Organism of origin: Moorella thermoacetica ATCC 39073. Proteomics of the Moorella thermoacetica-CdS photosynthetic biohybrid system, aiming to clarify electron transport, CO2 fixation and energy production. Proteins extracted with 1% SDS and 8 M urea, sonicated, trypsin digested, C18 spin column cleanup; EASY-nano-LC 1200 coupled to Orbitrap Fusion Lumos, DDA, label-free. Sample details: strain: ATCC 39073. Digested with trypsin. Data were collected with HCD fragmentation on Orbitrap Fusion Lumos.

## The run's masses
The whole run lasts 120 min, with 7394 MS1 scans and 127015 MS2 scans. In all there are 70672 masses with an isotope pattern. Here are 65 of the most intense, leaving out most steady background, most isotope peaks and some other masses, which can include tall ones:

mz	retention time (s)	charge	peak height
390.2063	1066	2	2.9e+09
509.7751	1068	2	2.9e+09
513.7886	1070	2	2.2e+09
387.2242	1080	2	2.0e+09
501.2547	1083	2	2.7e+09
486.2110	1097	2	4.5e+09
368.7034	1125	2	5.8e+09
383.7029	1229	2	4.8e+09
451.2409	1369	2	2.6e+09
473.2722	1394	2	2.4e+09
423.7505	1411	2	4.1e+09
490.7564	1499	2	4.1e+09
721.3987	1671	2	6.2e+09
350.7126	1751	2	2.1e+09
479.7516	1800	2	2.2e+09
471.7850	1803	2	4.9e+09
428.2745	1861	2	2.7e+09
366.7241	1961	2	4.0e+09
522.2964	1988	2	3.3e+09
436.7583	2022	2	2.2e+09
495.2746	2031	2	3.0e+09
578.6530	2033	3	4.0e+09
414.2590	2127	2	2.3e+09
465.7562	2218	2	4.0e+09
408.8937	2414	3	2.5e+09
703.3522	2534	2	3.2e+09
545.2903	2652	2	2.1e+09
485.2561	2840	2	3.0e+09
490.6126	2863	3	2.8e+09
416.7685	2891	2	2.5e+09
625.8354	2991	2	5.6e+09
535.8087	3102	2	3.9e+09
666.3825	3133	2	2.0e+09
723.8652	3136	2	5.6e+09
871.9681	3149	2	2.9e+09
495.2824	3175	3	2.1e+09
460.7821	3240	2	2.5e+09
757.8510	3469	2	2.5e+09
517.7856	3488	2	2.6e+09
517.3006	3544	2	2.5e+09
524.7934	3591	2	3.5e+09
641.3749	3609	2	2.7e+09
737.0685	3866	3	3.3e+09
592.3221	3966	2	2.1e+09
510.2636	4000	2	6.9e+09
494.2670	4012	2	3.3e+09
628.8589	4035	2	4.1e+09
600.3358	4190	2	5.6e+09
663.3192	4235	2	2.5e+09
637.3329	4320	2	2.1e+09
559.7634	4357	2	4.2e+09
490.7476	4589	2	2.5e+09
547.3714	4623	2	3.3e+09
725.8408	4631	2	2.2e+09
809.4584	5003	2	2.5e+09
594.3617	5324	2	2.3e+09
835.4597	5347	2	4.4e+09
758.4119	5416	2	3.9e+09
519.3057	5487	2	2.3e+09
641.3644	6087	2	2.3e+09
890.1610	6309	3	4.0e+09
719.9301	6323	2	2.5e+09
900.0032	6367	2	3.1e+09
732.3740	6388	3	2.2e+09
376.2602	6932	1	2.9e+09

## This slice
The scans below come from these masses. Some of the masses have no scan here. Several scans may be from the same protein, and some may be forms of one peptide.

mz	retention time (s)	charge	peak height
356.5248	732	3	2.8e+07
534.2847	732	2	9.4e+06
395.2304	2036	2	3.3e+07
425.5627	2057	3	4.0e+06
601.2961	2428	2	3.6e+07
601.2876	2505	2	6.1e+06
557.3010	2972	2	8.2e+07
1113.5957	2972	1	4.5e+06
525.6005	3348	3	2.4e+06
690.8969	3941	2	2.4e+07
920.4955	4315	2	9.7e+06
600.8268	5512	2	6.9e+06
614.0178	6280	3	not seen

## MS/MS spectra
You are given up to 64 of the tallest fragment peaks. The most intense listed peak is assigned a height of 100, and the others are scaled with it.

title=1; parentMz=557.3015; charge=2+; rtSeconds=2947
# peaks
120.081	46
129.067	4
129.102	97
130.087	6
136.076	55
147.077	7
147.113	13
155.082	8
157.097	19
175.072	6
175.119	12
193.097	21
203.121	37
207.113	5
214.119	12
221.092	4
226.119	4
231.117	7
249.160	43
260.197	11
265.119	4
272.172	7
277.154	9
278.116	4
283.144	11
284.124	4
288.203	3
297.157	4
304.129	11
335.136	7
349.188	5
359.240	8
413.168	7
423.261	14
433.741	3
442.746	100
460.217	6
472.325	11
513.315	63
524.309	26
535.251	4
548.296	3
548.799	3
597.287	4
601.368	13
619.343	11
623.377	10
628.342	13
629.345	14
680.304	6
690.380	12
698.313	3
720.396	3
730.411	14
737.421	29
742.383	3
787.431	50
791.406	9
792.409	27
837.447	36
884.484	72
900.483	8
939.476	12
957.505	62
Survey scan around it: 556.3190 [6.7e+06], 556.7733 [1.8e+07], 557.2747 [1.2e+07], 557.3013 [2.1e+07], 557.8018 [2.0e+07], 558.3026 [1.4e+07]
Fragment annotation: 147.113 is y1 +K, 260.197 is y2 +L, 423.261 is y3 +Y, 524.309 is y4 +T, 623.377 is y5 +V, 737.421 is y6 +N, 900.483 is y7 +Y, 957.505 is y8 +G, 157.097 is b2 +GV, 214.119 is b3 +G, 130.087 is y1-NH3, 720.396 is y6-NH3, 129.102 is a2, 548.296 is precursor-H2O++, 335.136 is internal GYN, 136.076 is immonium Y, 548.799 is precursor-H2O++ isotope
Likeliest peptide: GVGYNVTYLK
Reliability: 99%
Other candidates: n/a
From: Redox-sensing transcriptional repressor Rex (rex, Q2RI01)
Another precursor seems to contribute: MVPGEEIAIR, 2+, precursor 557.80. Ions: 175.119 is y1, 231.117 is b2, 288.203 is y2, 359.240 is y3, 472.325 is y4, 601.368 is y5, 730.411 is y6, 787.431 is y7, 884.484 is y8

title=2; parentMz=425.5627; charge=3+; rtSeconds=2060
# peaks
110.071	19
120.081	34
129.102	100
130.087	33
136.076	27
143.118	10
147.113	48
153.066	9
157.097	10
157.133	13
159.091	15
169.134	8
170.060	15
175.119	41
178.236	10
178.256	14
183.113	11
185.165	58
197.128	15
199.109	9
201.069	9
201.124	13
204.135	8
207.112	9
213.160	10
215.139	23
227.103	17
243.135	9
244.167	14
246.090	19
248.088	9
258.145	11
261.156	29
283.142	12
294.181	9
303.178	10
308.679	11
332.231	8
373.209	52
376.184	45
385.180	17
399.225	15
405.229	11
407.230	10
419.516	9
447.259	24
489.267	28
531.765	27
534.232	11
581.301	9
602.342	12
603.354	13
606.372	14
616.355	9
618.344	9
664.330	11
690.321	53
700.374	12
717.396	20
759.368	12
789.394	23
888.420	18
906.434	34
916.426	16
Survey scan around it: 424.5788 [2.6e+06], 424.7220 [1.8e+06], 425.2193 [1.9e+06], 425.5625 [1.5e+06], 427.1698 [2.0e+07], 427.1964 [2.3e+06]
Fragment annotation: 147.113 is y1 +K, 373.209 is y3 +PE, 759.368 is y6 +DRD, 906.434 is y7 +F, 531.765 is y9++ +GV, 581.301 is y10++ +V, 213.160 is b2 +IV, 129.102 is y1-H2O, 130.087 is y1-NH3, 258.145 is y2-H2O, 888.420 is y7-H2O, 185.165 is a2, 534.232 is internal FDRD, 120.081 is immonium F
Likeliest peptide: IVGVFDRDPEK
Reliability: 99%
Other candidates: n/a
From: Redox-sensing transcriptional repressor Rex (rex, Q2RI01)

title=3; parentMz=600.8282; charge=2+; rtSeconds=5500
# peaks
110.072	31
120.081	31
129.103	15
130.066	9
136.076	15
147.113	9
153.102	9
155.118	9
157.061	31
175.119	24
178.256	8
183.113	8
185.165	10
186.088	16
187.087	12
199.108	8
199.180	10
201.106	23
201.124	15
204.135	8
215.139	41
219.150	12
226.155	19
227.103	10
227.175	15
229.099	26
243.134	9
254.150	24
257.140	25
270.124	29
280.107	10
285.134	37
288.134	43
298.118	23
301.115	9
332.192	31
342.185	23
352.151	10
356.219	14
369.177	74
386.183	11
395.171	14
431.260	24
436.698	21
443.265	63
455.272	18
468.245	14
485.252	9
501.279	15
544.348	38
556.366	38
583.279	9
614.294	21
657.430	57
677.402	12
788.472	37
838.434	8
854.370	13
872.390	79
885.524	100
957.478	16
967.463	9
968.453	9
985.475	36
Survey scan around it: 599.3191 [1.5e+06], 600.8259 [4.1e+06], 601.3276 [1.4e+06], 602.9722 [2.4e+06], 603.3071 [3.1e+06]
Fragment annotation: 147.113 is y1 +K, 204.135 is y2 +G, 332.192 is y4 +GA, 431.260 is y5 +V, 544.348 is y6 +L, 657.430 is y7 +I, 788.472 is y8 +M, 885.524 is y9 +P, 443.265 is y9++, 129.103 is y1-H2O, 298.118 is b2-H2O, 395.171 is b3-H2O, 288.134 is a2, 186.088 is internal GAG, 342.185 is internal PMI, 455.272 is internal PMIL
Likeliest peptide: EWPMILVGAGK
Reliability: 99%
Other candidates: n/a
From: Redox-sensing transcriptional repressor Rex (rex, Q2RI01)

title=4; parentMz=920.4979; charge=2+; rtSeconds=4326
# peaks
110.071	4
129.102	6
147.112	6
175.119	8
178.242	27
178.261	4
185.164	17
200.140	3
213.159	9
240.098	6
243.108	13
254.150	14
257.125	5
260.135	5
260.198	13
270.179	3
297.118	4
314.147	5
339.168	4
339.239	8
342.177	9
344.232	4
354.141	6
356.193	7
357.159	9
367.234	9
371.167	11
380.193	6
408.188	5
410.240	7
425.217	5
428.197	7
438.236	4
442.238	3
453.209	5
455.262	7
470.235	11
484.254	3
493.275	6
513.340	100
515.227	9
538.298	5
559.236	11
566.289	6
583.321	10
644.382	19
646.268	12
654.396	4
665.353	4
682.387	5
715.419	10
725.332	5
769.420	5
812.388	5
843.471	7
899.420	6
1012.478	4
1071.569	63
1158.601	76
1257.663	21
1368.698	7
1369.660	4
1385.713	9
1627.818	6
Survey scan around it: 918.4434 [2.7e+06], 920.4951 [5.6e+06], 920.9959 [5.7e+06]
Fragment annotation: 147.112 is y1 +K, 260.198 is y2 +I, 513.340 is y5 +PGV, 644.382 is y6 +M, 715.419 is y7 +A, 843.471 is y8 +Q, 1071.569 is y10 +PM, 1158.601 is y11 +S, 1257.663 is y12 +V, 1385.713 is y13 +Q, 1627.818 is y16 +GGQ, 213.159 is b2 +LV, 270.179 is b3 +G, 455.262 is b5 +GQ, 583.321 is b6 +Q, 682.387 is b7 +V, 769.420 is b8 +S, 129.102 is y1-H2O, 1368.698 is y13-NH3, 438.236 is b5-NH3, 566.289 is b6-NH3, 665.353 is b7-NH3, 185.164 is a2, 654.396 is a7, 243.108 is internal GGQ, 254.150 is internal PGV, 257.125 is internal QQ, 314.147 is internal GQQ, 342.177 is internal VGGQ, 356.193 is internal QQV, 357.159 is internal PMQ, 367.234 is internal PGVI, 371.167 is internal GGQQ, 428.197 is internal PMQA, 559.236 is internal PMQAM
Likeliest peptide: LVGGQQVSPMQAMPGVIK
Reliability: 99%
Other candidates: n/a
From: Redox-sensing transcriptional repressor Rex (rex, Q2RI01)

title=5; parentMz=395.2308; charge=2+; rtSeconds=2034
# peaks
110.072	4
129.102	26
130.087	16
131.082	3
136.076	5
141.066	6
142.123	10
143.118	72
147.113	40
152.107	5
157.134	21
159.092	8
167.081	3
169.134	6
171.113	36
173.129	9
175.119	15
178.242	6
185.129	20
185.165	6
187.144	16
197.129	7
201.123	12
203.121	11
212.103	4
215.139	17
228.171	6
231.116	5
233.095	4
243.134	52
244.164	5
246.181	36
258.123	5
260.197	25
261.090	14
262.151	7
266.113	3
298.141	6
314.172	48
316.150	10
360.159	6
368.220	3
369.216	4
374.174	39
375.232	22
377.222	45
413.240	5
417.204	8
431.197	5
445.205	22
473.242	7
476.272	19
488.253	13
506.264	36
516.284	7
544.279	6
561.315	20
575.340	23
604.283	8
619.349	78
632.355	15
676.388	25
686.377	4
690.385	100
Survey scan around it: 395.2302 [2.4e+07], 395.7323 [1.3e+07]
Fragment annotation: 147.113 is y1 +K, 246.181 is y2 +V, 377.222 is y3 +M, 506.264 is y4 +E, 619.349 is y5 +L, 690.385 is y6 +A, 171.113 is b2 +VA, 413.240 is b4 +LE, 544.279 is b5 +M, 129.102 is y1-H2O, 130.087 is y1-NH3, 228.171 is y2-H2O, 488.253 is y4-H2O, 143.118 is a2, 516.284 is a5, 157.134 is internal AL-CO, 185.129 is internal AL, 203.121 is internal MV-CO, 215.139 is internal LE-CO, 231.116 is internal MV, 233.095 is internal EM-CO, 243.134 is internal LE, 261.090 is internal EM, 314.172 is internal ALE, 360.159 is internal EMV, 374.174 is internal LEM, 473.242 is internal LEMV
Likeliest peptide: VALEMVK
Reliability: 99%
Other candidates: n/a
From: Redox-sensing transcriptional repressor Rex (rex, Q2RI01)

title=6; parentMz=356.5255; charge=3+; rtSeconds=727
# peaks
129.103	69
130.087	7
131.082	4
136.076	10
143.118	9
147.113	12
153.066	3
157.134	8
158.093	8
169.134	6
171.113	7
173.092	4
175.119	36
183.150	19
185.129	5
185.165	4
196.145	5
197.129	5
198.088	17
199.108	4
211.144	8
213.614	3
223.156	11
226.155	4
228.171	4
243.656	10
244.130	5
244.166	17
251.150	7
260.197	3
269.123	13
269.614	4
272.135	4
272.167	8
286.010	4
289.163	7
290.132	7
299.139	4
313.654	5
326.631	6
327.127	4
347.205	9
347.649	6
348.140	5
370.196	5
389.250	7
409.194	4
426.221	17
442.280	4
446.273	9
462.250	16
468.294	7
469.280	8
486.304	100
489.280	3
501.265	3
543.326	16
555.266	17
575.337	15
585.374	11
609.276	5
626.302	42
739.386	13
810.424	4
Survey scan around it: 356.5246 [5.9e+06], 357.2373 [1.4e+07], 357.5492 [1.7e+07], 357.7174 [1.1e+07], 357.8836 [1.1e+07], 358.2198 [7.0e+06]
Fragment annotation: 175.119 is y1 +R, 289.163 is y2 +N, 426.221 is y3 +H, 213.614 is y3++, 555.266 is y4 +E, 626.302 is y5 +A, 313.654 is y5++, 739.386 is y6 +L, 370.196 is y6++, 810.424 is y7 +A, 171.113 is b2 +LG, 158.093 is y1-NH3, 272.135 is y2-NH3, 409.194 is y3-NH3, 609.276 is y5-NH3, 143.118 is a2
Likeliest peptide: LGSALAEHNR
Reliability: 99%
Other candidates: n/a
From: Redox-sensing transcriptional repressor Rex (rex, Q2RI01)

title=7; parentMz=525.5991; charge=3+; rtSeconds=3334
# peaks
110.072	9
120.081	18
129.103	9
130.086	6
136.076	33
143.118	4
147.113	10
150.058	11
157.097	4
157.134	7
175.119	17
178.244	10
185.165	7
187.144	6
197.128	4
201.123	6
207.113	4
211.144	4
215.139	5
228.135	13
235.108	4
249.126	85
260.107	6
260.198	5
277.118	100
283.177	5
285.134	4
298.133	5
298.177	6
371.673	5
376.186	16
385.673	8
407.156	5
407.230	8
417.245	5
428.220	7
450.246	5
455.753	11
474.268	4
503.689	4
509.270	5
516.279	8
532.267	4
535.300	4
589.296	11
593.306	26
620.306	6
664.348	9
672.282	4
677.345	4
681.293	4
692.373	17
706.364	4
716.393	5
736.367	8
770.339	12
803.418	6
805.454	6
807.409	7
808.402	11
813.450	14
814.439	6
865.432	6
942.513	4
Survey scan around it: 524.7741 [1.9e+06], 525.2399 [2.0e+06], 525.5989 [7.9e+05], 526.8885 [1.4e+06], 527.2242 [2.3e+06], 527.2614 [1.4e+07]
Fragment annotation: 175.119 is y1 +R, 593.306 is y5, 692.373 is y6 +V, 805.454 is y7 +I, 942.513 is y8 +H, 706.364 is y12++, 770.339 is b6, 385.673 is b6++, 110.072 is immonium H, 120.081 is immonium F, 136.076 is immonium Y
Likeliest peptide: YGQHFHIVGVFDR
Reliability: 99%
Other candidates: n/a
From: Redox-sensing transcriptional repressor Rex (rex, Q2RI01)

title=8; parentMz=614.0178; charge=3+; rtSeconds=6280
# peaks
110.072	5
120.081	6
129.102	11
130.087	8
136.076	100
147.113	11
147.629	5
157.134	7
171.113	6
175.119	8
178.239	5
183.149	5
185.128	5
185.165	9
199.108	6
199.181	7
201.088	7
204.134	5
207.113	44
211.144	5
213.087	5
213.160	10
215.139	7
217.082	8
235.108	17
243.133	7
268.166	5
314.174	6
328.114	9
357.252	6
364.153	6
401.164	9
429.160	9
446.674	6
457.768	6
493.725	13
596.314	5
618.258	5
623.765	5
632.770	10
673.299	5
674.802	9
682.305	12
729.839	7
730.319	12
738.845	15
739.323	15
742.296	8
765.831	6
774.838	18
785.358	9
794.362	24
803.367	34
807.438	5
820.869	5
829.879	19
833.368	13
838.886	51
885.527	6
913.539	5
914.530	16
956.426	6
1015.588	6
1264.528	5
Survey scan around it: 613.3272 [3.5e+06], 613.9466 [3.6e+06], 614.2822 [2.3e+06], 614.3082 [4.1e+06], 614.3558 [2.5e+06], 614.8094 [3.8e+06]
Relative to scan 3, the neutral mass is about 639.39 Da heavier. The peaks in common include scan 3's y1, y2 and y9.
Fragment annotation: 147.113 is y1 +K, 204.134 is y2 +G, 885.527 is y9, 807.438 is y15++, 129.102 is y1-H2O, 130.087 is y1-NH3, 199.181 is a2
Likeliest peptide: ILGLDKEWPMILVGAGK
Reliability: 90%
Other candidates: n/a
From: Redox-sensing transcriptional repressor Rex (rex, Q2RI01)

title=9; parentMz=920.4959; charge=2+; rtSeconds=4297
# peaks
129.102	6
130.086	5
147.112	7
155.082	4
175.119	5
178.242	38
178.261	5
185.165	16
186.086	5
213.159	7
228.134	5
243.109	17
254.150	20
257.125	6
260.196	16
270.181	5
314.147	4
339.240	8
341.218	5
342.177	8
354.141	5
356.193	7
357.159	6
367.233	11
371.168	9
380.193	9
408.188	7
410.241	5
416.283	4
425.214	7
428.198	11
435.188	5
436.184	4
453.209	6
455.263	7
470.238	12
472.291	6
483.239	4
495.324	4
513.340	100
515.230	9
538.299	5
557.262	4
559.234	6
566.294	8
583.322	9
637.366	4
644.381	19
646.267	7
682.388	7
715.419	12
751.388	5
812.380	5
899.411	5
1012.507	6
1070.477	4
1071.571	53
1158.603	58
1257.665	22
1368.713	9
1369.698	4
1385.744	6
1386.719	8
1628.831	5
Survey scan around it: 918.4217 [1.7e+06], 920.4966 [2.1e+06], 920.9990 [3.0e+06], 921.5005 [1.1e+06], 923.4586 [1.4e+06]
Same precursor as scan 4 and at about the same time. Shared peaks include that scan's y1, y2, y5, y6, y7, y10, y11 and y12.
Fragment annotation: 147.112 is y1 +K, 260.196 is y2 +I, 416.283 is y4 +GV, 513.340 is y5 +P, 644.381 is y6 +M, 715.419 is y7 +A, 1071.571 is y10 +PMQ, 1158.603 is y11 +S, 1257.665 is y12 +V, 1385.744 is y13 +Q, 213.159 is b2 +LV, 270.181 is b3 +G, 455.263 is b5 +GQ, 583.322 is b6 +Q, 682.388 is b7 +V, 129.102 is y1-H2O, 130.086 is y1-NH3, 1368.713 is y13-NH3, 566.294 is b6-NH3, 185.165 is a2, 155.082 is internal PG, 186.086 is internal GQ, 228.134 is internal QV, 243.109 is internal GGQ, 254.150 is internal PGV, 257.125 is internal QQ, 314.147 is internal GQQ, 342.177 is internal VGGQ, 356.193 is internal QQV, 357.159 is internal PMQ, 367.233 is internal PGVI, 371.168 is internal GGQQ, 428.198 is internal PMQA, 559.234 is internal PMQAM
Likeliest peptide: LVGGQQVSPMQAMPGVIK
Reliability: 99%
Other candidates: n/a
From: Redox-sensing transcriptional repressor Rex (rex, Q2RI01)

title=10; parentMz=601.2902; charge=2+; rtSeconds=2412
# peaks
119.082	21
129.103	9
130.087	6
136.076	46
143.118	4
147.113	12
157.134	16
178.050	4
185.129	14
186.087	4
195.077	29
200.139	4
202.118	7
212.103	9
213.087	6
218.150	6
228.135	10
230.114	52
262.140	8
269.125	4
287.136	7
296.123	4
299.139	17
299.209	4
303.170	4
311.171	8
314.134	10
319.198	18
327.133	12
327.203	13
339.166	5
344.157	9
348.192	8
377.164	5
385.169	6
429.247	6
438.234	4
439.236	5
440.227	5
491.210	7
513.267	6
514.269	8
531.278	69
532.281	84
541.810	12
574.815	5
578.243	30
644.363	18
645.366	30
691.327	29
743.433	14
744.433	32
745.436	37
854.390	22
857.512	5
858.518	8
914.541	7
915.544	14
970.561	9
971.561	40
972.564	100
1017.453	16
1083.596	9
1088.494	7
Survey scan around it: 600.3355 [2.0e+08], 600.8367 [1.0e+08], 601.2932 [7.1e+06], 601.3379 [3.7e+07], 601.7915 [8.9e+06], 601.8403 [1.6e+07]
Fragment annotation: 147.113 is y1 +K, 262.140 is y2 +D, 377.164 is y3 +D, 491.210 is y4 +N, 578.243 is y5 +S, 691.327 is y6 +I, 854.390 is y7 +Y, 1017.453 is y8 +Y, 1088.494 is y9 +A, 185.129 is b2 +LA, 348.192 is b3 +Y, 129.103 is y1-H2O, 130.087 is y1-NH3, 157.134 is a2, 136.076 is immonium Y
Likeliest peptide: LAYYISNDDK
Reliability: 99%
Other candidates: n/a
From: Redox-sensing transcriptional repressor Rex (rex, Q2RI01)
Another precursor seems to contribute: TQGGIVLPDTAK, 2+, precursor 600.33. Ions: 218.150 is y2, 230.114 is b2, 287.136 is b3, 319.198 is y3, 344.157 is b4, 531.278 is y5, 644.363 is y6, 743.433 is y7, 970.561 is y10

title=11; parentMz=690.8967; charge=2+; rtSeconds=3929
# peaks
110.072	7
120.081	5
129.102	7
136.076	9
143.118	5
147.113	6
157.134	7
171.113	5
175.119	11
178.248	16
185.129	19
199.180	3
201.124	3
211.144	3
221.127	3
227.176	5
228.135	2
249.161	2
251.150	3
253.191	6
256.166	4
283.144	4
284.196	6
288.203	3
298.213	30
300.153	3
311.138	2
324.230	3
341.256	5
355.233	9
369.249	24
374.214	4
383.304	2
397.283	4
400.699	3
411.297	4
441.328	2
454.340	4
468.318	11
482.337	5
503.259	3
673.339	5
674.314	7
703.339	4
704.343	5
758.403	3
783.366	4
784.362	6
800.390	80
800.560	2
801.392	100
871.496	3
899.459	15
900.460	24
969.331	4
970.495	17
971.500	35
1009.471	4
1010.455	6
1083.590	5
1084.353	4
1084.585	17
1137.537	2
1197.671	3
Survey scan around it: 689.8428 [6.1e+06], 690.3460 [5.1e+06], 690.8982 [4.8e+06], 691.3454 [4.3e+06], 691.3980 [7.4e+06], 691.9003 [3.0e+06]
Fragment annotation: 175.119 is y1 +R, 374.214 is y3 +AQ, 503.259 is y4 +E, 703.339 is y6 +AE, 800.390 is y7 +P, 400.699 is y7++, 899.459 is y8 +V, 970.495 is y9 +A, 1083.590 is y10 +L, 185.129 is b2 +LA, 298.213 is b3 +I, 411.297 is b4 +L, 482.337 is b5 +A, 783.366 is y7-NH3, 157.134 is a2, 383.304 is a4, 454.340 is a5, 284.196 is internal LAV, 369.249 is internal AILA, 397.283 is internal ILAV
Likeliest peptide: LAILAVPAEEAQR
Reliability: 99%
Other candidates: n/a
From: Redox-sensing transcriptional repressor Rex (rex, Q2RI01)

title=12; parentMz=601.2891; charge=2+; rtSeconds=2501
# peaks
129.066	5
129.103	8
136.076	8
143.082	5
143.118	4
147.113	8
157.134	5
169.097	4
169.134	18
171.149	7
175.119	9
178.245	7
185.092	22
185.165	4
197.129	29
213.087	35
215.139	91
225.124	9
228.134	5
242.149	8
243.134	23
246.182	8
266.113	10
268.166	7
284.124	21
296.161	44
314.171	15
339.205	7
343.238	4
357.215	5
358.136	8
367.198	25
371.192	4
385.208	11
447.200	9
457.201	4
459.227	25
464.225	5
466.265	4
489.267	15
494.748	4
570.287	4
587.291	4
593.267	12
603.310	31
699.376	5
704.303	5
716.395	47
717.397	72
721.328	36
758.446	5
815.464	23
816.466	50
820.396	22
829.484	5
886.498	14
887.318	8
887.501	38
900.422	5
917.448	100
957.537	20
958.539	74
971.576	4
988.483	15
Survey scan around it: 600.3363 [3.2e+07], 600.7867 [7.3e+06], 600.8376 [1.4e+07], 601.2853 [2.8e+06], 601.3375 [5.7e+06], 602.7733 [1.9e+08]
Fragment annotation: 147.113 is y1 +K, 129.103 is y1-H2O, 157.134 is a2, 136.076 is immonium Y
Likeliest peptide: LAYYISNDDK
Reliability: 60%
Other candidates: n/a
From: Redox-sensing transcriptional repressor Rex (rex, Q2RI01), if the peptide is right
Another precursor seems to contribute: EIAAVINGGEVK, 2+, precursor 600.34. Ions: 243.134 is b2, 246.182 is y2, 314.171 is b3, 385.208 is b4, 489.267 is y5, 603.310 is y6, 716.395 is y7, 815.464 is y8, 886.498 is y9, 957.537 is y10

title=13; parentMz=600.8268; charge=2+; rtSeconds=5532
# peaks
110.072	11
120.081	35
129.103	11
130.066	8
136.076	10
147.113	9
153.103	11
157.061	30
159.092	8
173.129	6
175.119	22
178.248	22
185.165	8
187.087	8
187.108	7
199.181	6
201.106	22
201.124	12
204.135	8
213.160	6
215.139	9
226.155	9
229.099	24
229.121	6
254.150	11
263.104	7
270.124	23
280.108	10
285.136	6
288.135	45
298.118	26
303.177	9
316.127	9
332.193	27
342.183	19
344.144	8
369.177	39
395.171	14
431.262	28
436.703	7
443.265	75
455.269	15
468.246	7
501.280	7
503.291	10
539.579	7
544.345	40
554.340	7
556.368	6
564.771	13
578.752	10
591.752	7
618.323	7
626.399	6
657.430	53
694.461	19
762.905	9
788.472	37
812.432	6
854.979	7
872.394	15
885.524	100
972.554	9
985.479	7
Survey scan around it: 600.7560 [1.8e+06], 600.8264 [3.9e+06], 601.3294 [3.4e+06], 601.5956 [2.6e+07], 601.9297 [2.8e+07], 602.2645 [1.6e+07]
The same precursor as scan 3. Shared peaks include that scan's y2, y4, y5, y6, y7, y8, y9 and y9++.
Fragment annotation: 147.113 is y1 +K, 204.135 is y2 +G, 332.193 is y4 +GA, 431.262 is y5 +V, 544.345 is y6 +L, 657.430 is y7 +I, 788.472 is y8 +M, 885.524 is y9 +P, 443.265 is y9++, 316.127 is b2 +EW, 129.103 is y1-H2O, 187.108 is y2-NH3, 298.118 is b2-H2O, 395.171 is b3-H2O, 288.135 is a2, 185.165 is internal LV-CO, 201.106 is internal PM-CO, 213.160 is internal LV, 229.099 is internal PM, 342.183 is internal PMI, 455.269 is internal PMIL, 554.340 is internal PMILV, 159.092 is immonium W
Likeliest peptide: EWPMILVGAGK
Reliability: 99%
Other candidates: n/a
From: Redox-sensing transcriptional repressor Rex (rex, Q2RI01)

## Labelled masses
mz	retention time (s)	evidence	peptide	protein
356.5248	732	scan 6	LGSALAEHNR	rex
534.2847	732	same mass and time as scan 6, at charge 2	LGSALAEHNR	rex
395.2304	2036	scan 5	VALEMVK	rex
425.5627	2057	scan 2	IVGVFDRDPEK	rex
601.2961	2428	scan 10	LAYYISNDDK	rex
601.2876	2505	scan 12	LAYYISNDDK (uncertain)	rex, if the peptide is right
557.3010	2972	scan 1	GVGYNVTYLK	rex
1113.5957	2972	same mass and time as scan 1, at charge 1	GVGYNVTYLK	rex
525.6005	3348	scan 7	YGQHFHIVGVFDR	rex
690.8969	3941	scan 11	LAILAVPAEEAQR	rex
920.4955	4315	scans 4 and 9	LVGGQQVSPMQAMPGVIK	rex
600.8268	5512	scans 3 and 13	EWPMILVGAGK	rex
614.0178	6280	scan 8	ILGLDKEWPMILVGAGK	rex

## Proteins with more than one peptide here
- Scans 1, 2, 3, 4, 5, 6, 7, 8, 9, 10, 11 and 13: 10 peptides of Redox-sensing transcriptional repressor Rex (rex, Q2RI01). These scans cover residues 68-77, 83-109, 111-127, 131-148, 154-173 and 207-216 of its 222 residues. Scan 12 may belong here too.